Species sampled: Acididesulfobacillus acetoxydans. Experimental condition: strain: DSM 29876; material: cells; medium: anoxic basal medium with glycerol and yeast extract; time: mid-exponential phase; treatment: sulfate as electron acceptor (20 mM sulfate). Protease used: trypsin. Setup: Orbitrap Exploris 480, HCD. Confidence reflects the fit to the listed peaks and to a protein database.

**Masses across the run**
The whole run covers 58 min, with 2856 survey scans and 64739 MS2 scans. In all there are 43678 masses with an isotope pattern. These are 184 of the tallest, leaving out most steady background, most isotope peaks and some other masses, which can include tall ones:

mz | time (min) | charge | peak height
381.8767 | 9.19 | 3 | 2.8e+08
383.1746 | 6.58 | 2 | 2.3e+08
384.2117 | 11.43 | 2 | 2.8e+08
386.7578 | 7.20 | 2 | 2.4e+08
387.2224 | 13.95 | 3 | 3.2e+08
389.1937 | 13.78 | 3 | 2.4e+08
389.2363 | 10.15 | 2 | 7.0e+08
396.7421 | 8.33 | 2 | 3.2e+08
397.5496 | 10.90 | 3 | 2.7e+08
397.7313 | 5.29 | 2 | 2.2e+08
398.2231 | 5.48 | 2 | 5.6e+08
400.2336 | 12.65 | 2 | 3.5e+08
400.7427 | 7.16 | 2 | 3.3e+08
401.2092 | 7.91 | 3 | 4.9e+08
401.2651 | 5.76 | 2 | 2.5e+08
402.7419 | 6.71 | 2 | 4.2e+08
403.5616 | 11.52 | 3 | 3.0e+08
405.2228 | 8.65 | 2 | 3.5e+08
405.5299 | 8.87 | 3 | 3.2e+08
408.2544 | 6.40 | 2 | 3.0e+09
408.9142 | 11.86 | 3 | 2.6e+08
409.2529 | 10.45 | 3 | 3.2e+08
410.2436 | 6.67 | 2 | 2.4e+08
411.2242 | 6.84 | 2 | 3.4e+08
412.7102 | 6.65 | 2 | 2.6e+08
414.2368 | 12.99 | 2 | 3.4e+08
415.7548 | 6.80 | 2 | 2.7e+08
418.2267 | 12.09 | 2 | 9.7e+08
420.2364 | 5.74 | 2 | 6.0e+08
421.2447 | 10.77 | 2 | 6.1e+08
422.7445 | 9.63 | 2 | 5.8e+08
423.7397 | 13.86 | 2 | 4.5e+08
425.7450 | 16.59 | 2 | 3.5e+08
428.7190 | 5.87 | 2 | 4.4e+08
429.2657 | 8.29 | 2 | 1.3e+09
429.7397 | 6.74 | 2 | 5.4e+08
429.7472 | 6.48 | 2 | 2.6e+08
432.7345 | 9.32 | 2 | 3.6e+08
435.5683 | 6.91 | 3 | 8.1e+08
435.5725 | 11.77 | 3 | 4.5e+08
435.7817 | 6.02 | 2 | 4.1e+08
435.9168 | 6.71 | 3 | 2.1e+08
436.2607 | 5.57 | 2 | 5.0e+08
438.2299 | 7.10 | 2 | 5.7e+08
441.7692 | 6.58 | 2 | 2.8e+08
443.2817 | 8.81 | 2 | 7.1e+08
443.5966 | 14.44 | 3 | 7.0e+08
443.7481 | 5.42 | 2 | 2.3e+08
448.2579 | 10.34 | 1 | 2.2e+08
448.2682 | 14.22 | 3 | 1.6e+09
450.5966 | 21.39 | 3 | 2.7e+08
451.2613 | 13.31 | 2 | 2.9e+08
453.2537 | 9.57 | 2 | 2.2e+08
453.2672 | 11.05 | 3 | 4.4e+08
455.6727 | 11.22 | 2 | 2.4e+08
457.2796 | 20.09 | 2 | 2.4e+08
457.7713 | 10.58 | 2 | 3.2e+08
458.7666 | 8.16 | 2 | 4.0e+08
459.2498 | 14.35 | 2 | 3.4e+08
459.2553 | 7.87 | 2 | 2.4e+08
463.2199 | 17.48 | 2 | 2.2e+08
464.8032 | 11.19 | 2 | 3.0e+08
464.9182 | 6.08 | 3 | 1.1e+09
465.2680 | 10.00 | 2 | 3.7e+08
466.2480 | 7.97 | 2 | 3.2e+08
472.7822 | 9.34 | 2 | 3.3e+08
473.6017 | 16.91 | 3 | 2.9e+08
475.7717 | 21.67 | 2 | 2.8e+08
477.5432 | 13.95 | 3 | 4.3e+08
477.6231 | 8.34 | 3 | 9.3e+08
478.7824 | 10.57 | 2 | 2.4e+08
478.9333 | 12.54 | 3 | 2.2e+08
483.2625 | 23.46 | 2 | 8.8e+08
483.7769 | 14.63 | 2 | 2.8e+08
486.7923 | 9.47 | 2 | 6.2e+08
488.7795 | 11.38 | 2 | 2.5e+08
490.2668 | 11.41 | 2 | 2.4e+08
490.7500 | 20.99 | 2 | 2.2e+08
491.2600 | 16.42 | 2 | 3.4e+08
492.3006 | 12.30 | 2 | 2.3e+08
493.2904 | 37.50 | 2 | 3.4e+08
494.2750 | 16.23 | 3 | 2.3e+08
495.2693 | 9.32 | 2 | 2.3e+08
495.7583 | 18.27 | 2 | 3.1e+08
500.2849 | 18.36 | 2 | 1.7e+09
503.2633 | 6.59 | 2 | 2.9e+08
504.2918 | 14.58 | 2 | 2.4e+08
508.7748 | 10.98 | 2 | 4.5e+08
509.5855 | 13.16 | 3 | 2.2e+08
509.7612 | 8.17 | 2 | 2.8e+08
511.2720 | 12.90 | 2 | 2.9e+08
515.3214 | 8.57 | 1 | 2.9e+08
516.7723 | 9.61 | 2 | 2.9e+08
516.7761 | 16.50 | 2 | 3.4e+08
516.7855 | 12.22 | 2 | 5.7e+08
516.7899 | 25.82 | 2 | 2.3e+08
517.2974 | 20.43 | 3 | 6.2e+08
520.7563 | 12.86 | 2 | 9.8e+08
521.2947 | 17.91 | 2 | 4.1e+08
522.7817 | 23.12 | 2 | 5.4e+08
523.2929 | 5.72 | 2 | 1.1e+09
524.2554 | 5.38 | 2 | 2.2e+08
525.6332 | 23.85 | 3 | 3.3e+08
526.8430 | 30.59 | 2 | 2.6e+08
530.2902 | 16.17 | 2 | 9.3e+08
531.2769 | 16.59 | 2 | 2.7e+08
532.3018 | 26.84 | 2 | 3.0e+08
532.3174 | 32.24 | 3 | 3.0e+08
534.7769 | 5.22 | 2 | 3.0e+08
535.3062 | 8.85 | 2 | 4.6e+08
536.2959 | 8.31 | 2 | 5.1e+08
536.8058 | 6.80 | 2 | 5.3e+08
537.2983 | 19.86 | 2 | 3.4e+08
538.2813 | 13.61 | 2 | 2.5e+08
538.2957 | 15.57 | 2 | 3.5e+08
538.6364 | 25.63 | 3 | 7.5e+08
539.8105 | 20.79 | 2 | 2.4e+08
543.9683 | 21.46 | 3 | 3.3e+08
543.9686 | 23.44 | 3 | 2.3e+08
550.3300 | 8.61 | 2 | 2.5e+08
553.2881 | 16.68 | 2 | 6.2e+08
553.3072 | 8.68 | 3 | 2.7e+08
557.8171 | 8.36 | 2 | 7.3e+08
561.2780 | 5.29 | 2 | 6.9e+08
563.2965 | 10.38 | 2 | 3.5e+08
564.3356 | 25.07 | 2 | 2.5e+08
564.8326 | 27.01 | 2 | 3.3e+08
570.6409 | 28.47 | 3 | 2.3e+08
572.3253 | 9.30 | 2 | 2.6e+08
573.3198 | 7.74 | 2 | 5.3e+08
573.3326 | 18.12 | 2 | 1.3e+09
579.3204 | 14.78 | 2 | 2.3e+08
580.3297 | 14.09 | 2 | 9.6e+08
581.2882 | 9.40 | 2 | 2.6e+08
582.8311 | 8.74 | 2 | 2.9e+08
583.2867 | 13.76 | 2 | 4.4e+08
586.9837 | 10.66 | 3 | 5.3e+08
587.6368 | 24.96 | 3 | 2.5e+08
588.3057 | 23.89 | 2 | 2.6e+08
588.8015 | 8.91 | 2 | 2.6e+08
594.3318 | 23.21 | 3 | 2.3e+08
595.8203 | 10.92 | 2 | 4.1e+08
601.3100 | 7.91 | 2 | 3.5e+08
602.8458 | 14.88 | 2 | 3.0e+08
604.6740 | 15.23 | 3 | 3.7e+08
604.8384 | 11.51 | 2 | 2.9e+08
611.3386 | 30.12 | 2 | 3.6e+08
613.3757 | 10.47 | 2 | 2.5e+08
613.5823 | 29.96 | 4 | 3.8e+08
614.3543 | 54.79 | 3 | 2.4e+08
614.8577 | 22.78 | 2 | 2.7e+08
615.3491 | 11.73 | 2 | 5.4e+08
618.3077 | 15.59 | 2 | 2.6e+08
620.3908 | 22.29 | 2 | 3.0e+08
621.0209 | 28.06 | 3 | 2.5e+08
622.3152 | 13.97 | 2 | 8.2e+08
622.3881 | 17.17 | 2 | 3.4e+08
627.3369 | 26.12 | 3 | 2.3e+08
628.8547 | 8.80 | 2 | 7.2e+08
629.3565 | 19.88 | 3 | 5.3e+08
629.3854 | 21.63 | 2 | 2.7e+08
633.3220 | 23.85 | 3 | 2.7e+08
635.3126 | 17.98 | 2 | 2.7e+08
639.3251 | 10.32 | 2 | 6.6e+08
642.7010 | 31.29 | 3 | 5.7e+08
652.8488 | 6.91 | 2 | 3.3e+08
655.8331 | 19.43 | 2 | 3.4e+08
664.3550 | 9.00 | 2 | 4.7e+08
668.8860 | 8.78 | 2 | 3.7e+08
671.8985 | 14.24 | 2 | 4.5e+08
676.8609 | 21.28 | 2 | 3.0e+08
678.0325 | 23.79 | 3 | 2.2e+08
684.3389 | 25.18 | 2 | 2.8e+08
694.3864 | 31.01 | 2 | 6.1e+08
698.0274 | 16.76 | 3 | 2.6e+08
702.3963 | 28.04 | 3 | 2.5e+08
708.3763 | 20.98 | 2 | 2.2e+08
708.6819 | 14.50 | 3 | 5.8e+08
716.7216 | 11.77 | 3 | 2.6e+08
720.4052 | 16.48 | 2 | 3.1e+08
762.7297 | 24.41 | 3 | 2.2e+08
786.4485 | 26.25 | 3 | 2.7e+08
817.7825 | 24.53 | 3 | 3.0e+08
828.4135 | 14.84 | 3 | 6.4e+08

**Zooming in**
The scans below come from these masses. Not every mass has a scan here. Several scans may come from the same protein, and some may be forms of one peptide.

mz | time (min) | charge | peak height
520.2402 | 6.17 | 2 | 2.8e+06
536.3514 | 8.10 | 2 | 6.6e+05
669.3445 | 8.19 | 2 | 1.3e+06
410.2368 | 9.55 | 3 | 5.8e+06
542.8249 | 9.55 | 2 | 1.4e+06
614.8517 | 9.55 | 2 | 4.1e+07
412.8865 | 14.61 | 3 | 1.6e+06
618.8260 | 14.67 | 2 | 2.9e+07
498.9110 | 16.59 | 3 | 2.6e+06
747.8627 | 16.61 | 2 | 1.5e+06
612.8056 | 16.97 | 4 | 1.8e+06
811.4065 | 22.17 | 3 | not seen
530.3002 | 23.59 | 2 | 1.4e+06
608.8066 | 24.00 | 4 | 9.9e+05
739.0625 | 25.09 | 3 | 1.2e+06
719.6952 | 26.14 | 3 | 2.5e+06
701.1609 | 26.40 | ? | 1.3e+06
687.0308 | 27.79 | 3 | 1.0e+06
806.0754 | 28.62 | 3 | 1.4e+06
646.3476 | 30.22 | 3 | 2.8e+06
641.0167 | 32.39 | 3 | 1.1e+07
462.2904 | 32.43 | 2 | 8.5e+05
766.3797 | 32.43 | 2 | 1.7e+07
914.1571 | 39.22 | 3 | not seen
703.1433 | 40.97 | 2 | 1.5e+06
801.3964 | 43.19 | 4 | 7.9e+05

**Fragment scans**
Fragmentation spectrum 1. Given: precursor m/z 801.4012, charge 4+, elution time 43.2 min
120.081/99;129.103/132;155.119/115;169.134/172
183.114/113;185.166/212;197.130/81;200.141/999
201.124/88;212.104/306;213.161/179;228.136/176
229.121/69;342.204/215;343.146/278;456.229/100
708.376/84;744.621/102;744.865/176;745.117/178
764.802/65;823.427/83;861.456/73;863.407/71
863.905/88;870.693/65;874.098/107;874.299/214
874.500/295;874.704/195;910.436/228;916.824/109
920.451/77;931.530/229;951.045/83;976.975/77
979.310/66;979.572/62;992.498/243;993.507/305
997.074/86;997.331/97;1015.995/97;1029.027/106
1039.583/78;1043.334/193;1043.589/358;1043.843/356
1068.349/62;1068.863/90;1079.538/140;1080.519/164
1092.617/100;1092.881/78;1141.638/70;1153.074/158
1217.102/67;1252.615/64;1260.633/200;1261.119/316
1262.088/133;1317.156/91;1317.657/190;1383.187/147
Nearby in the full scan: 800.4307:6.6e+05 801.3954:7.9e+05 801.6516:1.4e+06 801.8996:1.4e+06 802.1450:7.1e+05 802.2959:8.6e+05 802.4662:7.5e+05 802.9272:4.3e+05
What each peak is: 120.081 [Imm-F]; 129.103 [y1-H2O]; 200.141 [a2]; 228.136 [b2]; 343.146 [int. PNM]; 456.229 [int. IPNM]; 708.376 [y6]; 744.621 [y26++++]; 910.436 [y8]; 976.975 [b17++]; 992.498 [y26+++]; 1029.027 [y18++]; 1079.538 [y19++]; 1153.074 [y20++]; 1217.102 [y21++]; 1260.633 [y22++]; 1317.156 [y23++]; 1317.657 [y23++ isotope]
Best candidate: NIPNMLSQFTSTFAREDINISDMTNKSK
Est. probability: 90%
From: D-3-phosphoglycerate dehydrogenase (DEACI_0272, A0A8S0XAA9)

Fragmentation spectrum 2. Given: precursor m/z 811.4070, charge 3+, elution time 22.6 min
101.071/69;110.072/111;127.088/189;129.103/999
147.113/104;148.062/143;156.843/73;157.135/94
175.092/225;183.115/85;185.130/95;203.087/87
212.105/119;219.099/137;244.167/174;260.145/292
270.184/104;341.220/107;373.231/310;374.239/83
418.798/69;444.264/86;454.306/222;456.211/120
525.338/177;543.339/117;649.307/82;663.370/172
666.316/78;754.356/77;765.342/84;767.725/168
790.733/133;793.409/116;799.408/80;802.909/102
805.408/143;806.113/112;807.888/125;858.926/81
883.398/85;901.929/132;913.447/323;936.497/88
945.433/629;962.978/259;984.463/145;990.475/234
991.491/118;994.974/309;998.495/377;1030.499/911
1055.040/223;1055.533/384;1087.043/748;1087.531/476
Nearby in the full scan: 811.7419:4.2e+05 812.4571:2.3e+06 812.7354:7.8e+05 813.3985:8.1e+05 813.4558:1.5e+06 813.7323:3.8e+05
What each peak is: 101.071 [Imm-Q]; 260.145 [b2]; 373.231 [b3]; 444.264 [b4]; 543.339 [b5]; 663.370 [y5]; 767.725 [y21+++]; 805.408 [precursor-H2O+++]; 807.888 [y14++]; 901.929 [y16++]; 962.978 [y18-CH4SO++]; 994.974 [y18++]; 998.495 [y19-CH4SO++]; 1030.499 [y19++]; 1055.040 [y20-CH4SO++]; 1055.533 [y20-CH4SO++ isotope]; 1087.043 [y20++]
Best candidate: MKIAVSSTGTTLESTM(ox)DQRFGR
Est. probability: 90%
From: Dinitrogenase iron-molybdenum cofactor (DEACI_4120, A0A8S0Y0M5)

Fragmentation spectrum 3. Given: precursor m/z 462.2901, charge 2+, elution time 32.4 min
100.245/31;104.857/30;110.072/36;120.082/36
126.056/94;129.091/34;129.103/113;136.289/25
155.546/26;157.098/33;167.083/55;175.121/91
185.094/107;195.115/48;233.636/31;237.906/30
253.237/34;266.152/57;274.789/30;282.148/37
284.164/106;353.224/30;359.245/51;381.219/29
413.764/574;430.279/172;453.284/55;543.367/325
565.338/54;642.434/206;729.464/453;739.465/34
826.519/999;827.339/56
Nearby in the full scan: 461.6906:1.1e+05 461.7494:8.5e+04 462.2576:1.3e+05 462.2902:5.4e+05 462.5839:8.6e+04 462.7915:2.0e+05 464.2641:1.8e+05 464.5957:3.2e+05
What each peak is: 157.098 [int. PS-CO]; 167.083 [int. PS-H2O]; 175.121 [y1]; 185.094 [int. PS]; 195.115 [b2]; 266.152 [int. PSV-H2O]; 282.148 [b3]; 284.164 [int. PSV]; 353.224 [a4]; 359.245 [y3]; 381.219 [b4]; 413.764 [y8++]; 430.279 [y4]; 453.284 [precursor-H2O++]; 543.367 [y5]; 565.338 [b6]; 642.434 [y6]; 729.464 [y7]; 826.519 [y8]
Best candidate: PPSVLAIAR
Est. probability: 99%
From: D-3-phosphoglycerate dehydrogenase (DEACI_0272, A0A8S0XAA9)

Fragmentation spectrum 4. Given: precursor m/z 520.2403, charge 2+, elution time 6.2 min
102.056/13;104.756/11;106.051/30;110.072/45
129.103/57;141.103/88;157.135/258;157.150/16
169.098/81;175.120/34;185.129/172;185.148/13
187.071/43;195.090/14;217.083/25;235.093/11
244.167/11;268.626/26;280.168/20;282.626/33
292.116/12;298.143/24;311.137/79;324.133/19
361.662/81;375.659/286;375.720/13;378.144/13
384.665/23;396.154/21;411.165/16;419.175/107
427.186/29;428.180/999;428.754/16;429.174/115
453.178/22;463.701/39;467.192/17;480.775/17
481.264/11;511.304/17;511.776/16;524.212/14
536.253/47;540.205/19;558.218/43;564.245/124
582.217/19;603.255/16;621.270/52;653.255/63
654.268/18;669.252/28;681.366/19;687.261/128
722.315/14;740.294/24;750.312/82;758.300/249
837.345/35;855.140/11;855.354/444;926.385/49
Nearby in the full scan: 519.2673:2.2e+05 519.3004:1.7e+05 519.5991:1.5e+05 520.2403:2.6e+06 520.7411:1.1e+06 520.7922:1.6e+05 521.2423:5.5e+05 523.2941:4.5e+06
What each peak is: 102.056 [Imm-E]; 106.051 [y1]; 110.072 [Imm-H]; 141.103 [int. AP-CO]; 157.135 [a2]; 169.098 [int. AP]; 185.129 [b2]; 187.071 [int. GE]; 195.090 [int. HG]; 217.083 [y2-H2O]; 235.093 [y2]; 292.116 [y3]; 298.143 [int. PAE]; 324.133 [int. EHG]; 378.144 [int. EEH-H2O]; 396.154 [int. EEH]; 411.165 [y4-H2O]; 419.175 [y8-H2O++]; 427.186 [int. PAEE]; 428.180 [y8++]; 429.174 [y4]; 453.178 [int. EEHG]; 463.701 [y9++]; 467.192 [int. AEEH]; 540.205 [y5-H2O]; 558.218 [y5]; 564.245 [int. PAEEH]; 621.270 [int. PAEEHG]; 669.252 [y6-H2O]; 687.261 [y6]; 740.294 [y7-H2O]; 758.300 [y7]; 837.345 [y8-H2O]; 855.354 [y8]; 926.385 [y9]
Best candidate: IAPAEEHGES
Est. probability: 99%
From: Aspartate 1-decarboxylase (panD, A0A8S0WYG7)

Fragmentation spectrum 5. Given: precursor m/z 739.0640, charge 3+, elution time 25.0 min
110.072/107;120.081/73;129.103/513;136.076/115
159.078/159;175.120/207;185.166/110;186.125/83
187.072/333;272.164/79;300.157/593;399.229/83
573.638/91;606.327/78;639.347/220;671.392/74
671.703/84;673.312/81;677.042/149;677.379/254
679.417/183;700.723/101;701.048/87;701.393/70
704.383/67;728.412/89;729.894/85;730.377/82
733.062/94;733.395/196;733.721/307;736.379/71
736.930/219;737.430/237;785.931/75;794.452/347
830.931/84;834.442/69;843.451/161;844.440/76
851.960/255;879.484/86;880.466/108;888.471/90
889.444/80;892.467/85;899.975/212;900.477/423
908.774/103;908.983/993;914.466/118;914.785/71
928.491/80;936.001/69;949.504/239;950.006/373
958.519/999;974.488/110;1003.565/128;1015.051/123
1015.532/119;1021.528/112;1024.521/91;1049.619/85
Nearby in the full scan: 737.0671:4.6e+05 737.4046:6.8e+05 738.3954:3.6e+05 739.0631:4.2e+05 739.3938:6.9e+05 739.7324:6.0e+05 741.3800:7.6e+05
What each peak is: 159.078 [a2]; 175.120 [y1]; 187.072 [b2]; 272.164 [a3]; 300.157 [b3]; 399.229 [b4]; 639.347 [y17+++]; 677.042 [y18+++]; 677.379 [y18+++ isotope]; 679.417 [y12++]; 700.723 [y19+++]; 728.412 [y13-NH3++]; 733.062 [precursor-H2O+++]; 733.395 [precursor-NH3+++]; 736.930 [y13++]; 737.430 [y13++ isotope]; 785.931 [y14-NH3++]; 794.452 [y14++]; 843.451 [y15-NH3++]; 851.960 [y15++]; 899.975 [y16-H2O++]; 900.477 [y16-NH3++]; 908.983 [y16++]; 949.504 [y17-H2O++]; 950.006 [y17-NH3++]; 958.519 [y17++]; 1015.051 [y18++]
Best candidate: DAIVNDDDMIAALRSGRVKR
Est. probability: 90%
From: D-3-phosphoglycerate dehydrogenase (DEACI_0272, A0A8S0XAA9)

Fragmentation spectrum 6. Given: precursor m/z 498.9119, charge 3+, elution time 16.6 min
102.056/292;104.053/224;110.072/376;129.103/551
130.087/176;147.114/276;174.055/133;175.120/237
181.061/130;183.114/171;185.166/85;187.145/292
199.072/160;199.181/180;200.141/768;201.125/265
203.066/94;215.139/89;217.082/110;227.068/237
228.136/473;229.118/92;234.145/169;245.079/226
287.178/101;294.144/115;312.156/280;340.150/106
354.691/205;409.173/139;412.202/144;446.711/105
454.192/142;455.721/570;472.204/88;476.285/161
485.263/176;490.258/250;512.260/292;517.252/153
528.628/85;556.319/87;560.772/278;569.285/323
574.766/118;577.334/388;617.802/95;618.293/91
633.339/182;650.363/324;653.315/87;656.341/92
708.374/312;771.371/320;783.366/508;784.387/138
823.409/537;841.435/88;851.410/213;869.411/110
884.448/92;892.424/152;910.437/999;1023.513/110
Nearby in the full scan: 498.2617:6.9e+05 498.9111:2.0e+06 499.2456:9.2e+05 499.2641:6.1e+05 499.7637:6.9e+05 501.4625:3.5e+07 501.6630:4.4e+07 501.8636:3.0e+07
What each peak is: 102.056 [a1]; 104.053 [Imm-M]; 129.103 [y1-H2O]; 130.087 [y1-NH3]; 147.114 [y1]; 183.114 [int. IS-H2O]; 200.141 [int. IN-CO]; 201.125 [int. IS]; 203.066 [int. SD]; 217.082 [a2]; 227.068 [b2-H2O]; 228.136 [int. IN]; 229.118 [int. DI]; 234.145 [y2]; 245.079 [b2]; 340.150 [b3-H2O]; 354.691 [y6++]; 412.202 [y7++]; 446.711 [y8-H2O++]; 454.192 [b4-H2O]; 455.721 [y8++]; 472.204 [b4]; 476.285 [y4]; 512.260 [y9++]; 560.772 [y10-NH3++]; 569.285 [y10++]; 577.334 [y5]; 708.374 [y6]; 823.409 [y7]; 892.424 [y8-H2O]; 910.437 [y8]; 1023.513 [y9]
Best candidate: EDINISDMTNKSK
Est. probability: 99%
From: D-3-phosphoglycerate dehydrogenase (DEACI_0272, A0A8S0XAA9)

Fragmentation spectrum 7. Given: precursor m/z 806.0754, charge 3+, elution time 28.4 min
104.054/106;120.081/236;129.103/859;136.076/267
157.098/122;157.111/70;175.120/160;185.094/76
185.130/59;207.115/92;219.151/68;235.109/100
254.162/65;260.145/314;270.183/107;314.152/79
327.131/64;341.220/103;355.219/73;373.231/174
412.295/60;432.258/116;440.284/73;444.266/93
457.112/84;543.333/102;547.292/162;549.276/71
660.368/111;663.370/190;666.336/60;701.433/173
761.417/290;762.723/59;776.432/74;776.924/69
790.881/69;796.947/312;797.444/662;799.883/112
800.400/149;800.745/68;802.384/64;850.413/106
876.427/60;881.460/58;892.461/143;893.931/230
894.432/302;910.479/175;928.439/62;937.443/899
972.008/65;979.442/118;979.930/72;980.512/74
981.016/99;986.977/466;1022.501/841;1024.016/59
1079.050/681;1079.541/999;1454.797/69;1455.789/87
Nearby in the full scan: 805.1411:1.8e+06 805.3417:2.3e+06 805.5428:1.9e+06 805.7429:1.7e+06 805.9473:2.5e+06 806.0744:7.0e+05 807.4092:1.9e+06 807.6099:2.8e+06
Relative to scan 2, the neutral mass is about 15.99 Da lighter. Shared peaks include scan 2's b2, b3, b4, b5 and y5. Shifted by that mass, divided by the ion's charge: that scan's y14++ to 799.883, y16++ to 893.931, y18++ to 986.977, y19++ to 1022.501, y20++ to 1079.050.
What each peak is: 104.054 [Imm-M]; 120.081 [Imm-F]; 157.111 [y1-H2O]; 175.120 [y1]; 185.130 [int. IA]; 260.145 [b2]; 355.219 [b3-H2O]; 373.231 [b3]; 412.295 [int. KIAV]; 444.266 [b4]; 543.333 [b5]; 663.370 [y5]; 790.881 [y14-H2O++]; 799.883 [y14++]; 800.400 [precursor-NH3+++]; 850.413 [y15++]; 893.931 [y16++]; 894.432 [y16++ isotope]; 928.439 [y17-H2O++]; 937.443 [y17++]; 986.977 [y18++]; 1022.501 [y19++]; 1079.050 [y20++]
Best candidate: MKIAVSSTGTTLESTMDQRFGR
Est. probability: 90%
From: Dinitrogenase iron-molybdenum cofactor (DEACI_4120, A0A8S0Y0M5)

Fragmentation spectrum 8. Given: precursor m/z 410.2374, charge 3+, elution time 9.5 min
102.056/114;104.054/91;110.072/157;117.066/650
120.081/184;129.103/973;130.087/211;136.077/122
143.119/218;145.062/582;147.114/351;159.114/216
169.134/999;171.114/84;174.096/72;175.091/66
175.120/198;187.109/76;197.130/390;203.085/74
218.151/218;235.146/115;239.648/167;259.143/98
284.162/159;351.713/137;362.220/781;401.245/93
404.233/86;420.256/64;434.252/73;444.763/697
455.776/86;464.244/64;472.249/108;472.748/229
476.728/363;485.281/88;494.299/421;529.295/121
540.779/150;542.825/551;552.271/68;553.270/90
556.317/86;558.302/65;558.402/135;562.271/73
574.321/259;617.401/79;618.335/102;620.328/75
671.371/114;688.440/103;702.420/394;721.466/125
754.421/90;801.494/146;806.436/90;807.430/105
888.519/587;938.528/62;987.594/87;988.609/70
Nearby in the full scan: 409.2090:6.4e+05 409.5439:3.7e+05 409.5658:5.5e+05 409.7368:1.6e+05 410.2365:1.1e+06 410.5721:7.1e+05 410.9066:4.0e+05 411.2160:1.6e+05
What each peak is: 102.056 [Imm-E]; 117.066 [a2]; 129.103 [y1-H2O]; 130.087 [y1-NH3]; 145.062 [b2]; 147.114 [y1]; 159.114 [int. VS-CO]; 169.134 [int. PV-CO]; 187.109 [int. VS]; 197.130 [int. PV]; 218.151 [y2]; 284.162 [int. SPV]; 351.713 [y6++]; 362.220 [y10+++]; 401.245 [y7++]; 404.233 [precursor-H2O+++]; 444.763 [y8++]; 494.299 [y9++]; 542.825 [y10++]; 556.317 [y5-H2O]; 574.321 [y5]; 702.420 [y6]; 801.494 [y7]; 888.519 [y8]; 987.594 [y9]
Best candidate: GSPVSVKENIAK
Est. probability: 99%
From: Dinitrogenase iron-molybdenum cofactor (DEACI_4120, A0A8S0Y0M5)

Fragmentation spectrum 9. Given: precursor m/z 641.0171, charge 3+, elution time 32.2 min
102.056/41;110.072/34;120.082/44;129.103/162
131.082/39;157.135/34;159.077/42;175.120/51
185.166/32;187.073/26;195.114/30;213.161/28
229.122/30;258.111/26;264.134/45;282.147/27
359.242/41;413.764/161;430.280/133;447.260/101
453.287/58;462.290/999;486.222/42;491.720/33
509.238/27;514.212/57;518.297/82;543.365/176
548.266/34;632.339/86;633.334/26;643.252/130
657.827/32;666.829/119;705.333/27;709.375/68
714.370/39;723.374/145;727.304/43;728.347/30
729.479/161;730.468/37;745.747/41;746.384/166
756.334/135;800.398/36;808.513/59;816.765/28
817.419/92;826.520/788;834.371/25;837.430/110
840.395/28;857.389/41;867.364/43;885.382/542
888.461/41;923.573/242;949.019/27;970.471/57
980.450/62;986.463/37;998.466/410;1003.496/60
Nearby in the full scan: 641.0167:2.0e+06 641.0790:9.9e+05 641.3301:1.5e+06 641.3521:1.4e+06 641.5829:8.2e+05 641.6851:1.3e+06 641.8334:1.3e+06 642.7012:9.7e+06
Relative to scan 3, this peptide measures about 997.46 Da heavier. The peaks in common include scan 3's y1, y3, y4, y5, y8 and y8++.
What each peak is: 102.056 [Imm-E]; 110.072 [Imm-H]; 131.082 [a2]; 159.077 [b2]; 175.120 [y1]; 185.166 [int. VL-CO]; 195.114 [int. PP]; 213.161 [int. VL]; 264.134 [int. PPS-H2O]; 282.147 [int. PPS]; 359.242 [y3]; 413.764 [y8++]; 430.280 [y4]; 453.287 [y9-H2O++]; 462.290 [y9++]; 509.238 [int. HELE]; 514.212 [b5]; 543.365 [y5]; 548.266 [b10++]; 643.252 [b6]; 728.347 [a7]; 746.384 [b14++]; 756.334 [b7]; 808.513 [y8-H2O]; 826.520 [y8]; 857.389 [a8]; 867.364 [b8-H2O]; 885.382 [b8]; 923.573 [y9]; 970.471 [a9]; 980.450 [b9-H2O]; 998.466 [b9]
Best candidate: SASMHELELPPSVLAIAR
Est. probability: 99%
From: D-3-phosphoglycerate dehydrogenase (DEACI_0272, A0A8S0XAA9)
Likely interfering peptide: SEKTMQEKLAGELLDAANNAGGSVK (4+, m/z 641.08): 447.260 [y5]; 518.297 [y6]; 632.339 [y7]; 705.333 [b6]; 817.419 [y9]; 834.371 [b7]; 888.461 [y10]

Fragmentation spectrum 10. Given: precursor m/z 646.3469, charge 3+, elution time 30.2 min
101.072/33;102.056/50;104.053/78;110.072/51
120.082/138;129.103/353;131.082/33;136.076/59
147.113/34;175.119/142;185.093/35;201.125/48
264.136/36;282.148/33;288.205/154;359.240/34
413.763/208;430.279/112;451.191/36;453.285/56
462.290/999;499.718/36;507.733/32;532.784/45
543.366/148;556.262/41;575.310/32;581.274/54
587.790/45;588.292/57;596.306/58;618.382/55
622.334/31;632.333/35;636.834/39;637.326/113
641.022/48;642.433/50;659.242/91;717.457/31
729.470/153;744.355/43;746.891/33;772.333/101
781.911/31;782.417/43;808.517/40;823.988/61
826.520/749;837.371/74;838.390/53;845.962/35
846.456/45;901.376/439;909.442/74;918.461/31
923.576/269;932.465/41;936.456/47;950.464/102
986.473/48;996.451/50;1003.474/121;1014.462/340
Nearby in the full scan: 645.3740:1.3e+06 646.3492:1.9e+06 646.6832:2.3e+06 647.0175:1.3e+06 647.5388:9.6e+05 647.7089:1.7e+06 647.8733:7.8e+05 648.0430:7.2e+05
Against scan 9, this peptide measures about 15.99 Da heavier. Shared peaks include that scan's y1, y3, y4, y5, y8, y8++, y9 and y9++. Shifted by that mass, divided by the ion's charge: scan 9's b6 to 659.242, b7 to 772.333, b8 to 901.376, b9 to 1014.462, b10++ to 556.262.
What each peak is: 102.056 [Imm-E]; 104.053 [Imm-M]; 110.072 [Imm-H]; 131.082 [a2]; 175.119 [y1]; 185.093 [int. PS]; 264.136 [int. PPS-H2O]; 282.148 [int. PPS]; 359.240 [y3]; 413.763 [y8++]; 430.279 [y4]; 451.191 [b8++]; 453.285 [y9-H2O++]; 462.290 [y9++]; 507.733 [b9++]; 543.366 [y5]; 556.262 [b10++]; 642.433 [y6]; 659.242 [b6]; 729.470 [y7]; 772.333 [b7]; 808.517 [y8-H2O]; 826.520 [y8]; 846.456 [y15++]; 901.376 [b8]; 923.576 [y9]; 950.464 [b9-CH4SO]; 996.451 [b9-H2O]; 1014.462 [b9]
Best candidate: SASM(ox)HELELPPSVLAIAR
Est. probability: 99%
From: D-3-phosphoglycerate dehydrogenase (DEACI_0272, A0A8S0XAA9)

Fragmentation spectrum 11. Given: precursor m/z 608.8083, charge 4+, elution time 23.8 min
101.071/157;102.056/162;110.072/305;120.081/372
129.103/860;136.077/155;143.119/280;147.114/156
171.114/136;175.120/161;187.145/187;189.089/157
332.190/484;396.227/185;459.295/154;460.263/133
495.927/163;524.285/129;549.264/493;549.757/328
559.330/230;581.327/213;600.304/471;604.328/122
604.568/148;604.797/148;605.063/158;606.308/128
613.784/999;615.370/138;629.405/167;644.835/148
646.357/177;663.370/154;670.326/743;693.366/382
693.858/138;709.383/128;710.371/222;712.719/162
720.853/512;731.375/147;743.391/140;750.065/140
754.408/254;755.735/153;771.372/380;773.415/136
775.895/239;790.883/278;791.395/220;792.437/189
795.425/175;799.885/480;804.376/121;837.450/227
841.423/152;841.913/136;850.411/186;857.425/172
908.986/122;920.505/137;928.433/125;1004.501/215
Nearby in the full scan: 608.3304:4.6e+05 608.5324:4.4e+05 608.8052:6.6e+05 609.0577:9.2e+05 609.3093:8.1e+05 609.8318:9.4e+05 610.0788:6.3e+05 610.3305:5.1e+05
Relative to scan 7, this peptide measures about 16.00 Da heavier. Recurring here: scan 7's y1, y5, y14++ and y15++. Moved by the same mass: scan 7's b4 to 460.263, b5 to 559.330.
What each peak is: 101.071 [Imm-Q]; 102.056 [Imm-E]; 120.081 [Imm-F]; 175.120 [y1]; 332.190 [y5++]; 460.263 [b4]; 549.264 [y9++]; 559.330 [b5]; 613.784 [y10++]; 646.357 [b6]; 663.370 [y5]; 670.326 [y11++]; 720.853 [y12++]; 771.372 [y13++]; 790.883 [y14-H2O++]; 799.885 [y14++]; 850.411 [y15++]; 928.433 [y17-H2O++]
Best candidate: M(ox)KIAVSSTGTTLESTMDQRFGR
Est. probability: 99%
From: Dinitrogenase iron-molybdenum cofactor (DEACI_4120, A0A8S0Y0M5)

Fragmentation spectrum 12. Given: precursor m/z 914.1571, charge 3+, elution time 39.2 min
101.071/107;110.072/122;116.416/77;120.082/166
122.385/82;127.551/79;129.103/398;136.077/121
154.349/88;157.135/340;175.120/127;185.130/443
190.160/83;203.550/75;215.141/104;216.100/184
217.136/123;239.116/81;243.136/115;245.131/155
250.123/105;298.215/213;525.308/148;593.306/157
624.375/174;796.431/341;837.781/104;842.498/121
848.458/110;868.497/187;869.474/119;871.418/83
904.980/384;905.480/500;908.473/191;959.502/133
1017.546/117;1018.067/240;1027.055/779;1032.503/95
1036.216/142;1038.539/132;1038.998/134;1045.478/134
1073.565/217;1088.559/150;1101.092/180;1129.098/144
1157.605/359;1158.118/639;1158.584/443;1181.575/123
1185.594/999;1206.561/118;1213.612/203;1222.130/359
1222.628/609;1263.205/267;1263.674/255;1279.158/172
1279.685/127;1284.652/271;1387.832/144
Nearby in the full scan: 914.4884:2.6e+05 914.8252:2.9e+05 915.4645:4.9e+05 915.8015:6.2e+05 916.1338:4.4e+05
What each peak is: 120.082 [Imm-F]; 136.077 [Imm-Y]; 157.135 [a2]; 175.120 [y1]; 185.130 [b2]; 215.141 [int. LE-CO]; 217.136 [int. FP-CO]; 243.136 [int. LE]; 245.131 [int. FP]; 298.215 [b3]; 525.308 [int. PEGLK]; 593.306 [y10++]; 624.375 [int. PEGLKV]; 796.431 [y7]; 904.980 [y16++]; 905.480 [y16++ isotope]; 908.473 [precursor-NH3+++]; 959.502 [y8]; 1027.055 [y18++]; 1088.559 [y9]; 1129.098 [y20++]; 1157.605 [y21++]; 1158.584 [b11]; 1185.594 [y10]; 1213.612 [y22-NH3++]; 1222.130 [y22++]; 1222.628 [y22++ isotope]; 1284.652 [y11]
Best candidate: ALLEGGFPFPEGLKVPEYPANLPER
Est. probability: 99%
From: Altronate oxidoreductase (DEACI_0488, A0A8S0VYP0)

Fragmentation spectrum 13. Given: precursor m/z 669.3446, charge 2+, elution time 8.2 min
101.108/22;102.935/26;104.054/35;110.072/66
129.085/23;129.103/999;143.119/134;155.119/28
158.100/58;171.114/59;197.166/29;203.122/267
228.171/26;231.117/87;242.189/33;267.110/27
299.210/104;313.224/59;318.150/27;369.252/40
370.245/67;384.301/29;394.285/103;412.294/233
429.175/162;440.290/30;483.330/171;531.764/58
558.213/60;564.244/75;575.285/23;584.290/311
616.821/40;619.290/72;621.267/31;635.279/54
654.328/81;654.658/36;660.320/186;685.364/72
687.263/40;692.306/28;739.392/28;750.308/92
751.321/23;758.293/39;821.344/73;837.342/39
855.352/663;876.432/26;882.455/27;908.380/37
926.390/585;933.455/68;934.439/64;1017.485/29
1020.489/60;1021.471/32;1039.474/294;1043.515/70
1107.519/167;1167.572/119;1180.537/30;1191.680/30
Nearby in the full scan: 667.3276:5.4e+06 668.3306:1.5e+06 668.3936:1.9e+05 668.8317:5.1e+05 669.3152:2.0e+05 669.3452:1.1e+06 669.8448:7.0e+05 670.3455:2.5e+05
Relative to scan 4, the neutral mass is about 298.21 Da heavier. Recurring here: that scan's y4, y5, y6, y7, y8 and y9. Moved by the same mass: that scan's b2 to 483.330 (b5 here).
What each peak is: 101.108 [Imm-K]; 110.072 [Imm-H]; 143.119 [a2]; 171.114 [b2]; 228.171 [int. VK]; 242.189 [int. KI]; 267.110 [int. EH]; 299.210 [b3]; 313.224 [int. KIA]; 384.301 [a4]; 394.285 [b4-H2O]; 412.294 [b4]; 429.175 [y4]; 483.330 [b5]; 558.213 [y5]; 564.244 [int. PAEEH]; 575.285 [y11-H2O++]; 584.290 [y11++]; 616.821 [b12++]; 621.267 [int. PAEEHG]; 687.263 [y6]; 758.293 [y7]; 837.342 [y8-H2O]; 855.352 [y8]; 908.380 [y9-H2O]; 926.390 [y9]; 1021.471 [y10-H2O]; 1039.474 [y10]; 1167.572 [y11]
Best candidate: AVKIAPAEEHGES
Est. probability: 99%
From: Aspartate 1-decarboxylase (panD, A0A8S0WYG7)

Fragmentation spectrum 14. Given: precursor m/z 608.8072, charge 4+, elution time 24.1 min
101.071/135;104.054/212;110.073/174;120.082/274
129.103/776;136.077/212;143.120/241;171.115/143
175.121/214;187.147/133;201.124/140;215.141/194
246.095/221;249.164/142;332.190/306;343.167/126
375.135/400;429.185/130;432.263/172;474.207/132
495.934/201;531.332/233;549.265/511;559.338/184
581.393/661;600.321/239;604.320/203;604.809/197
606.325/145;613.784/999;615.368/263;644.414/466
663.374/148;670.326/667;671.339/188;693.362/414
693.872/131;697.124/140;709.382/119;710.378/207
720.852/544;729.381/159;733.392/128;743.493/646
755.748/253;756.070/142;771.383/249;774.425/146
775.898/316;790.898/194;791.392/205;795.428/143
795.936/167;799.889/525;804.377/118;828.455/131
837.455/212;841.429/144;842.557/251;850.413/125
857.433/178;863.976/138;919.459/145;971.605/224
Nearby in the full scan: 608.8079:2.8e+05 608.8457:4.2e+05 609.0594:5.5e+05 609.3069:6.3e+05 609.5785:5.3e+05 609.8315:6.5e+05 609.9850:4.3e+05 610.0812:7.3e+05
Same precursor as scan 11 and at about the same time. Shared peaks include scan 11's y5++, y9++, y10++, y11++, y12++, y13++, y14++ and y15++.
What each peak is: 101.071 [Imm-Q]; 104.054 [Imm-M]; 120.082 [Imm-F]; 175.121 [y1]; 332.190 [y5++]; 375.135 [int. MDQ]; 531.332 [a5]; 549.265 [y9++]; 559.338 [b5]; 613.784 [y10++]; 663.374 [y5]; 670.326 [y11++]; 720.852 [y12++]; 733.392 [b7]; 771.383 [y13++]; 790.898 [y14-H2O++]; 799.889 [y14++]; 850.413 [y15++]
Best candidate: M(ox)KIAVSSTGTTLESTMDQRFGR
Est. probability: 90%
From: Dinitrogenase iron-molybdenum cofactor (DEACI_4120, A0A8S0Y0M5)

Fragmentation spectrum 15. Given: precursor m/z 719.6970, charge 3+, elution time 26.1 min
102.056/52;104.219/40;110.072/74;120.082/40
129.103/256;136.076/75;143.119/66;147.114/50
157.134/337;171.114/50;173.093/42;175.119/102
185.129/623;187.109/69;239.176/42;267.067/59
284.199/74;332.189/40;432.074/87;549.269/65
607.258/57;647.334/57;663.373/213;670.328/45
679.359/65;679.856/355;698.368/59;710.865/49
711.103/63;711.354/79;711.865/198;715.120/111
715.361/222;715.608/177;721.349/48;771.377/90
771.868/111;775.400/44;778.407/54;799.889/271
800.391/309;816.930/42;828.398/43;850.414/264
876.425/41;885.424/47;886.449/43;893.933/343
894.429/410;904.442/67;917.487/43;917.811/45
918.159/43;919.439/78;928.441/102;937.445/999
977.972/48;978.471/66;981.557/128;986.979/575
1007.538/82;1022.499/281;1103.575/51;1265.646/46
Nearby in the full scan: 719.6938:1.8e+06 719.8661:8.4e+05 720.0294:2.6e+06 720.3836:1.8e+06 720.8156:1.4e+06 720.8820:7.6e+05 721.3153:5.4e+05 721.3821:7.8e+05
Compared with scan 7, the neutral mass is about 259.14 Da lighter. Shared peaks include scan 7's y1, y5, y14++, y15++, y16++, y17++, y18++ and y19++. Moved by the same mass: that scan's b4 to 185.129 (b2 here), b5 to 284.199 (b3 here).
What each peak is: 102.056 [Imm-E]; 120.082 [Imm-F]; 143.119 [int. AV-CO]; 157.134 [a2]; 171.114 [int. AV]; 175.119 [y1]; 185.129 [b2]; 187.109 [int. VS]; 284.199 [b3]; 332.189 [y5++]; 549.269 [y9++]; 663.373 [y5]; 670.328 [y11++]; 771.377 [y13++]; 778.407 [y6]; 799.889 [y14++]; 800.391 [y14++ isotope]; 850.414 [y15++]; 885.424 [y16-NH3++]; 893.933 [y16++]; 894.429 [y16++ isotope]; 928.441 [y17-H2O++]; 937.445 [y17++]; 977.972 [y18-H2O++]; 978.471 [y18-NH3++]; 986.979 [y18++]; 1022.499 [y19++]
Best candidate: IAVSSTGTTLESTMDQRFGR
Est. probability: 99%
From: Dinitrogenase iron-molybdenum cofactor (DEACI_4120, A0A8S0Y0M5)

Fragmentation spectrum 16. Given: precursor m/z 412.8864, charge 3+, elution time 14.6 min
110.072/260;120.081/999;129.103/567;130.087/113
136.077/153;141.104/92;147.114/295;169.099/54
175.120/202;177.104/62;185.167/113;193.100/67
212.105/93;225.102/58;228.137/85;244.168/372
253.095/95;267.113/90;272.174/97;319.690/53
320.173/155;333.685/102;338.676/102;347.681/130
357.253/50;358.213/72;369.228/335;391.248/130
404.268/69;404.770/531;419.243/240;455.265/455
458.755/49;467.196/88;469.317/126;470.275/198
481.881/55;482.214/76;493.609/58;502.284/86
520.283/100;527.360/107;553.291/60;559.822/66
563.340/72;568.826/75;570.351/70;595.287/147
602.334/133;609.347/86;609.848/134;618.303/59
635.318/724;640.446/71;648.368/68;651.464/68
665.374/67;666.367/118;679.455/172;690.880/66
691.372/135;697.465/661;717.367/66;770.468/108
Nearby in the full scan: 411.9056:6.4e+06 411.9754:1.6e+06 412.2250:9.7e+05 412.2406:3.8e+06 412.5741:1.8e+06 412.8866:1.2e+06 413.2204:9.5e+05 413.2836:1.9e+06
What each peak is: 120.081 [Imm-F]; 129.103 [y1-H2O]; 130.087 [y1-NH3]; 136.077 [Imm-Y]; 147.114 [y1]; 228.137 [y4++]; 244.168 [y2]; 320.173 [b2]; 358.213 [y3]; 391.248 [a3]; 419.243 [b3]; 455.265 [y4]; 502.284 [b4-H2O]; 602.334 [y5]; 635.318 [b5]; 717.367 [y6]
Best candidate: RYVTDFPNPK
Est. probability: 99%
From: D-3-phosphoglycerate dehydrogenase (DEACI_0272, A0A8S0XAA9)
Likely interfering peptide: KGLLGPLK (2+, m/z 413.28): 357.253 [y3]; 469.317 [b5]; 527.360 [y5]; 640.446 [y6]; 679.455 [b7]; 697.465 [y7]

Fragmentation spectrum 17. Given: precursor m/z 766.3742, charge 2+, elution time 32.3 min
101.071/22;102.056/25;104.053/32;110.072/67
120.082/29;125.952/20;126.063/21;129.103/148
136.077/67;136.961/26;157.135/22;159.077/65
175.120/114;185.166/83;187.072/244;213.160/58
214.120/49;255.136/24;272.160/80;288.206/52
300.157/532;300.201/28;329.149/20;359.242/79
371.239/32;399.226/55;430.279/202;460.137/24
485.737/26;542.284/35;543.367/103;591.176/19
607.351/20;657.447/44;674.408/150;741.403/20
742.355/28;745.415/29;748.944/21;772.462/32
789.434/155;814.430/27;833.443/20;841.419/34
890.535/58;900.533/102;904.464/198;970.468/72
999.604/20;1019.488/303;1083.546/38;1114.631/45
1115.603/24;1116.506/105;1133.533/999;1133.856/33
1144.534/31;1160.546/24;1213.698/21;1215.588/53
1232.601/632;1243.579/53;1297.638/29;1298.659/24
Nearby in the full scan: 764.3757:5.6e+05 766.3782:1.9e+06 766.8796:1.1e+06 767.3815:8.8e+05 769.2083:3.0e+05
Compared with scan 5, the neutral mass is about 683.44 Da lighter. The peaks in common include scan 5's b2, b3, b4 and y1.
What each peak is: 104.053 [Imm-M]; 159.077 [a2]; 175.120 [y1]; 185.166 [int. IV-CO]; 187.072 [b2]; 213.160 [int. IV]; 214.120 [int. VN]; 272.160 [a3]; 288.206 [y2]; 300.157 [b3]; 329.149 [int. VND]; 359.242 [y3]; 399.226 [b4]; 430.279 [y4]; 460.137 [int. NDDD]; 543.367 [y5]; 674.408 [y6]; 789.434 [y7]; 904.464 [y8]; 1019.488 [y9]; 1116.506 [y10-NH3]; 1133.533 [y10]; 1232.601 [y11]
Best candidate: DAIVNDDDMIAALR
Est. probability: 90%
From: D-3-phosphoglycerate dehydrogenase (DEACI_0272, A0A8S0XAA9)

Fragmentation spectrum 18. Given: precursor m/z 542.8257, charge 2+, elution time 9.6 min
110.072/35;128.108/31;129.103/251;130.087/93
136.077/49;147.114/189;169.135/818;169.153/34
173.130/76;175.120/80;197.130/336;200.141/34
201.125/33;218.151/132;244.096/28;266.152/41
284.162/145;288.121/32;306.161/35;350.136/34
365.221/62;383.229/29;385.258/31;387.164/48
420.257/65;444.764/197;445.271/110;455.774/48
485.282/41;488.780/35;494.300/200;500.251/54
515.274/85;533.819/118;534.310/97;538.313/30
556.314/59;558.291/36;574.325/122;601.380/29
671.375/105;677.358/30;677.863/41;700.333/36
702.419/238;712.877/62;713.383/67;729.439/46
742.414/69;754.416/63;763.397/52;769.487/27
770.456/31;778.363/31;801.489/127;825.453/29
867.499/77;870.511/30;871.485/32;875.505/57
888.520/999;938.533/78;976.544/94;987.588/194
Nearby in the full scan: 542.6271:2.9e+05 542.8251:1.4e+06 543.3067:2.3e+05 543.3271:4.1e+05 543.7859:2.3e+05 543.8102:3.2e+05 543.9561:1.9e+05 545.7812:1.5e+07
Against scan 8, this peptide measures about 144.05 Da lighter. The two peak together, so the shorter may have broken off the longer in the ion source. Shared peaks include scan 8's y2, y5, y6, y7, y8, y8++, y9 and y9++.
What each peak is: 129.103 [y1-H2O]; 130.087 [y1-NH3]; 147.114 [y1]; 169.135 [a2]; 197.130 [b2]; 200.141 [y2-H2O]; 201.125 [y2-NH3]; 218.151 [y2]; 244.096 [int. EN]; 266.152 [b3-H2O]; 284.162 [b3]; 365.221 [b4-H2O]; 383.229 [b4]; 444.764 [y8++]; 494.300 [y9++]; 533.819 [precursor-H2O++]; 534.310 [precursor-NH3++]; 556.314 [y5-H2O]; 574.325 [y5]; 702.419 [y6]; 754.416 [b7]; 801.489 [y7]; 867.499 [b8]; 870.511 [y8-H2O]; 871.485 [y8-NH3]; 888.520 [y8]; 938.533 [b9]; 987.588 [y9]
Best candidate: PVSVKENIAK
Est. probability: 99%
From: Dinitrogenase iron-molybdenum cofactor (DEACI_4120, A0A8S0Y0M5)

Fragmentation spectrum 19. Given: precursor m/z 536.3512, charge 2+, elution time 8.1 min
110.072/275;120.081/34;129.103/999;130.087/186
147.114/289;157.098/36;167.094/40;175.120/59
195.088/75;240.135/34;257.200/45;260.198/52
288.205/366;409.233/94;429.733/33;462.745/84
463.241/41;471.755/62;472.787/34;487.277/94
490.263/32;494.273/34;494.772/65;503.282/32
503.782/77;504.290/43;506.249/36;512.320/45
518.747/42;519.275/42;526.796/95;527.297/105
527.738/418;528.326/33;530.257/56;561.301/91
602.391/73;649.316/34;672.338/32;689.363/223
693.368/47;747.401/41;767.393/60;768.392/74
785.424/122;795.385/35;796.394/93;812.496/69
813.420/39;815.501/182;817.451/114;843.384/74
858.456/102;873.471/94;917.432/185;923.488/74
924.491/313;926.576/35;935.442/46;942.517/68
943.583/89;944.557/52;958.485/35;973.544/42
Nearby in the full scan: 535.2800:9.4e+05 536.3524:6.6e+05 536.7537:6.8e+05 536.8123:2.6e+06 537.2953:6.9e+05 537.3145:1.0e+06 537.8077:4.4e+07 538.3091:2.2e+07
What each peak is: 129.103 [y1-H2O]; 130.087 [y1-NH3]; 147.114 [y1]; 257.200 [b2]; 260.198 [y2]; 602.391 [y6]; 812.496 [b8]; 815.501 [y8]; 926.576 [y9-NH3]; 943.583 [y9]
Best candidate: KKNVGTALLK
Est. probability: 99%
From: Mosc domain protein (DEACI_0604, A0A8S0VWD2)
Likely interfering peptide: VGVKQASDIR (2+, m/z 536.81): 157.098 [b2]; 175.120 [y1]; 288.205 [y2]; 490.263 [y4]; 512.320 [b5]; 561.301 [y5]; 689.363 [y6]; 817.451 [y7]; 973.544 [y9]

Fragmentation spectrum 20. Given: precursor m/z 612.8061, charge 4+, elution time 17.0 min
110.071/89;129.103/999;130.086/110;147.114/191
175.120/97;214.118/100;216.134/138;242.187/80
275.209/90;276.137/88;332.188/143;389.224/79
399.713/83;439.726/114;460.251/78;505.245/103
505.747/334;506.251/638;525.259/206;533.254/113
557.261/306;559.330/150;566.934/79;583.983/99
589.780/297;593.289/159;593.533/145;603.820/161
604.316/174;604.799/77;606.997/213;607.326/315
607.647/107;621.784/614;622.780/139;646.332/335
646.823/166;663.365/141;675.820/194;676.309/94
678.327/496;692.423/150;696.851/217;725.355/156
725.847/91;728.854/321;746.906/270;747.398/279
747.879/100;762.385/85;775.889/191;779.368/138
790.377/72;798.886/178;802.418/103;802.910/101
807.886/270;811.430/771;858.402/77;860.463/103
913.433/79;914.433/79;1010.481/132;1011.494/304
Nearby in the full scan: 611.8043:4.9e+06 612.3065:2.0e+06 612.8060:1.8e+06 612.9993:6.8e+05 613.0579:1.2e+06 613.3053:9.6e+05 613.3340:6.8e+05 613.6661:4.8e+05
Against scan 11, this peptide measures about 15.99 Da heavier. The peaks in common include that scan's b4, b5, y1, y5 and y5++. Shifted by that mass, divided by the ion's charge: scan 11's y9++ to 557.261, y10++ to 621.784, y11++ to 678.327, y12++ to 728.854, y13++ to 779.368.
What each peak is: 175.120 [y1]; 276.137 [b2]; 332.188 [y5++]; 389.224 [b3]; 460.251 [b4]; 525.259 [y9-CH4SO++]; 557.261 [y9++]; 559.330 [b5]; 589.780 [y10-CH4SO++]; 603.820 [b12++]; 604.316 [b12++ isotope]; 621.784 [y10++]; 646.332 [y5-NH3]; 663.365 [y5]; 678.327 [y11++]; 696.851 [y12-CH4SO++]; 728.854 [y12++]; 762.385 [b15++]; 775.889 [y14-CH4SO++]; 779.368 [y13++]; 798.886 [y14-H2O++]; 807.886 [y14++]; 858.402 [y15++]
Best candidate: M(ox)KIAVSSTGTTLESTM(ox)DQRFGR
Est. probability: 99%
From: Dinitrogenase iron-molybdenum cofactor (DEACI_4120, A0A8S0Y0M5)

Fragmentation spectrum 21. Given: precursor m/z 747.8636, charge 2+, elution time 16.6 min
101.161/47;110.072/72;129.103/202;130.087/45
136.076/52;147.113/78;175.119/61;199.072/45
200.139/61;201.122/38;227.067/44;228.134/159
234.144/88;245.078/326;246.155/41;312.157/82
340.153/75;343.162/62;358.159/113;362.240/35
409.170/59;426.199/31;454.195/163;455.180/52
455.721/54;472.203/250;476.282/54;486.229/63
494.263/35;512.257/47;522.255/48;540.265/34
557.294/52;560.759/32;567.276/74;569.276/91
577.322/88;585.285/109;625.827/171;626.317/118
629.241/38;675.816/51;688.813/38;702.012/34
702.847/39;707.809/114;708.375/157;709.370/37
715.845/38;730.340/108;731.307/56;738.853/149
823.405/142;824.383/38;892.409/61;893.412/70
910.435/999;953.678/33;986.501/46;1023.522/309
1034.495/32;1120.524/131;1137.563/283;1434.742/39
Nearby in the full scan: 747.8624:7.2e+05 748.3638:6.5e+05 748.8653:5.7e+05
The same neutral mass as scan 6, in a different charge state and at about the same time. The peaks in common include that scan's y5, y6, y7, y8, y8++, y9, y9++ and y10++.
What each peak is: 129.103 [y1-H2O]; 130.087 [y1-NH3]; 147.113 [y1]; 200.139 [int. IN-CO]; 201.122 [int. IS]; 227.067 [b2-H2O]; 228.134 [int. IN]; 234.144 [y2]; 245.078 [b2]; 340.153 [b3-H2O]; 343.162 [int. DIN]; 358.159 [b3]; 362.240 [y3]; 454.195 [b4-H2O]; 455.180 [b4-NH3]; 455.721 [y8++]; 472.203 [b4]; 476.282 [y4]; 512.257 [y9++]; 557.294 [a5]; 560.759 [y10-NH3++]; 567.276 [b5-H2O]; 569.276 [y10++]; 577.322 [y5]; 585.285 [b5]; 625.827 [y11++]; 708.375 [y6]; 738.853 [precursor-H2O++]; 823.405 [y7]; 892.409 [y8-H2O]; 893.412 [y8-NH3]; 910.435 [y8]; 1023.522 [y9]; 1120.524 [y10-NH3]; 1137.563 [y10]
Best candidate: EDINISDMTNKSK
Est. probability: 99%
From: D-3-phosphoglycerate dehydrogenase (DEACI_0272, A0A8S0XAA9)

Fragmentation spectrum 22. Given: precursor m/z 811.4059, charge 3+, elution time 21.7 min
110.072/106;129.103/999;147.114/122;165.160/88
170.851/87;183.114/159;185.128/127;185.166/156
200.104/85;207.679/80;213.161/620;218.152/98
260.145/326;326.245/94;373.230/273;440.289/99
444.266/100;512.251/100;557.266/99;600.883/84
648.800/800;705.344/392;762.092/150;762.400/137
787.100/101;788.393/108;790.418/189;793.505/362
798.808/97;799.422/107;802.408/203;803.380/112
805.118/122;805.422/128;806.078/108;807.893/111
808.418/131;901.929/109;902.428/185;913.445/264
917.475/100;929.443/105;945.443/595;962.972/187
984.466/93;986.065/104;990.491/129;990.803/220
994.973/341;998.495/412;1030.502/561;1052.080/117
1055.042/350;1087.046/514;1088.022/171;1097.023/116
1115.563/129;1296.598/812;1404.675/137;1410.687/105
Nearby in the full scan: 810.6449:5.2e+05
The same precursor as scan 2. Shared peaks include that scan's b2, b3, b4, y14++, y16++, y18++, y19++ and y20++.
What each peak is: 260.145 [b2]; 373.230 [b3]; 444.266 [b4]; 557.266 [y9++]; 805.422 [precursor-H2O+++]; 807.893 [y14++]; 901.929 [y16++]; 902.428 [y16++ isotope]; 913.445 [y17-CH4SO++]; 945.443 [y17++]; 994.973 [y18++]; 998.495 [y19-CH4SO++]; 1030.502 [y19++]; 1055.042 [y20-CH4SO++]; 1087.046 [y20++]
Best candidate: MKIAVSSTGTTLESTM(ox)DQRFGR
Est. probability: 90%
From: Dinitrogenase iron-molybdenum cofactor (DEACI_4120, A0A8S0Y0M5)

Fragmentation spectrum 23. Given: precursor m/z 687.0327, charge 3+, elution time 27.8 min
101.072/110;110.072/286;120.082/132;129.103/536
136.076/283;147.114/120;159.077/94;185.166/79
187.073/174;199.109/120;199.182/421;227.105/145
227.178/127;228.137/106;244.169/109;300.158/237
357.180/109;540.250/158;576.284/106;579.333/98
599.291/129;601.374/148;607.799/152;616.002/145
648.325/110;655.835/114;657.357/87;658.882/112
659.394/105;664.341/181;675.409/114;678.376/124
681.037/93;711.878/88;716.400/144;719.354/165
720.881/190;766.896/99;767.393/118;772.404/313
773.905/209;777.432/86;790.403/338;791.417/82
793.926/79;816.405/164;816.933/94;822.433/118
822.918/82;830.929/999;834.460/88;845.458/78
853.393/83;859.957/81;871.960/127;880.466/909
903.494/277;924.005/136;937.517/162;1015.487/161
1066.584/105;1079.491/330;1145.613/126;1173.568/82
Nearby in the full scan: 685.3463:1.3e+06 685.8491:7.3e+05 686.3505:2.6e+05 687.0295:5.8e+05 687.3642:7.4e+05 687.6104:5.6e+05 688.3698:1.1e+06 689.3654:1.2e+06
Compared with scan 5, the neutral mass is about 156.09 Da lighter. Recurring here: that scan's b2 and b3. Shifted by that mass, divided by the ion's charge: that scan's y12++ to 601.374 (y11++ here), y13++ to 658.882 (y12++ here), y14++ to 716.400 (y13++ here), y15++ to 773.905 (y14++ here), y16++ to 830.929 (y15++ here).
What each peak is: 129.103 [y1-H2O]; 147.114 [y1]; 159.077 [a2]; 187.073 [b2]; 300.158 [b3]; 601.374 [y11++]; 658.882 [y12++]; 716.400 [y13++]; 773.905 [y14++]; 830.929 [y15++]; 871.960 [y16-NH3++]; 880.466 [y16++]
Best candidate: DAIVNDDDMIAALRSGRVK
Est. probability: 90%
From: D-3-phosphoglycerate dehydrogenase (DEACI_0272, A0A8S0XAA9)

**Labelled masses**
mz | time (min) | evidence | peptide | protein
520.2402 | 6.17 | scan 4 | IAPAEEHGES | panD
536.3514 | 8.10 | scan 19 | KKNVGTALLK | Mosc domain protein (A0A8S0VWD2)
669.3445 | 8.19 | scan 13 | AVKIAPAEEHGES | panD
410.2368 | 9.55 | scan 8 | GSPVSVKENIAK | Dinitrogenase iron-molybdenum cofactor (A0A8S0Y0M5)
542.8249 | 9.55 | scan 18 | PVSVKENIAK | Dinitrogenase iron-molybdenum cofactor (A0A8S0Y0M5)
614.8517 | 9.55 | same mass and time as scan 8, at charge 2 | GSPVSVKENIAK | Dinitrogenase iron-molybdenum cofactor (A0A8S0Y0M5)
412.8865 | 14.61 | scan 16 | RYVTDFPNPK | D-3-phosphoglycerate dehydrogenase (A0A8S0XAA9)
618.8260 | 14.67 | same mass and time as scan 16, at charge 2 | RYVTDFPNPK | D-3-phosphoglycerate dehydrogenase (A0A8S0XAA9)
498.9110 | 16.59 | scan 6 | EDINISDMTNKSK | D-3-phosphoglycerate dehydrogenase (A0A8S0XAA9)
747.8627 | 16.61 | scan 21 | EDINISDMTNKSK | D-3-phosphoglycerate dehydrogenase (A0A8S0XAA9)
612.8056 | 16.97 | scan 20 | M(ox)KIAVSSTGTTLESTM(ox)DQRFGR | Dinitrogenase iron-molybdenum cofactor (A0A8S0Y0M5)
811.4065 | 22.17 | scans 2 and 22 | MKIAVSSTGTTLESTM(ox)DQRFGR | Dinitrogenase iron-molybdenum cofactor (A0A8S0Y0M5)
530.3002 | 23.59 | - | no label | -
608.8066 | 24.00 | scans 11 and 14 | M(ox)KIAVSSTGTTLESTMDQRFGR | Dinitrogenase iron-molybdenum cofactor (A0A8S0Y0M5)
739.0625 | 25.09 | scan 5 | DAIVNDDDMIAALRSGRVKR | D-3-phosphoglycerate dehydrogenase (A0A8S0XAA9)
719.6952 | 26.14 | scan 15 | IAVSSTGTTLESTMDQRFGR | Dinitrogenase iron-molybdenum cofactor (A0A8S0Y0M5)
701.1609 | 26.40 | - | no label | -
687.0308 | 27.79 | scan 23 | DAIVNDDDMIAALRSGRVK | D-3-phosphoglycerate dehydrogenase (A0A8S0XAA9)
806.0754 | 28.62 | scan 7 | MKIAVSSTGTTLESTMDQRFGR | Dinitrogenase iron-molybdenum cofactor (A0A8S0Y0M5)
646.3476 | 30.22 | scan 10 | SASM(ox)HELELPPSVLAIAR | D-3-phosphoglycerate dehydrogenase (A0A8S0XAA9)
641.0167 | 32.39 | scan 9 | SASMHELELPPSVLAIAR | D-3-phosphoglycerate dehydrogenase (A0A8S0XAA9)
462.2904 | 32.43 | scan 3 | PPSVLAIAR | D-3-phosphoglycerate dehydrogenase (A0A8S0XAA9)
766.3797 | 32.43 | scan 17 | DAIVNDDDMIAALR | D-3-phosphoglycerate dehydrogenase (A0A8S0XAA9)
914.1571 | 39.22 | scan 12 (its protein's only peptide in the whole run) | ALLEGGFPFPEGLKVPEYPANLPER | Altronate oxidoreductase (A0A8S0VYP0) (rests on one peptide)
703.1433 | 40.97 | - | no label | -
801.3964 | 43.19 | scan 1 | NIPNMLSQFTSTFAREDINISDMTNKSK | D-3-phosphoglycerate dehydrogenase (A0A8S0XAA9)

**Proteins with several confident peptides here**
- Scans 1, 3, 5, 6, 9, 10, 16, 17, 21 and 23: 8 peptides of D-3-phosphoglycerate dehydrogenase (DEACI_0272, A0A8S0XAA9). These scans cover residues 38-55, 230-258 and 325-352 of its 387 residues.
- Scans 2, 7, 8, 11, 14, 15, 18, 20 and 22: 4 peptides of Dinitrogenase iron-molybdenum cofactor (DEACI_4120, A0A8S0Y0M5). These scans cover residues 1-22 and 89-100 of its 121 residues.
- Scans 4 and 13: 2 peptides of Aspartate 1-decarboxylase (panD, A0A8S0WYG7). These scans cover residues 114-126 of its 126 residues.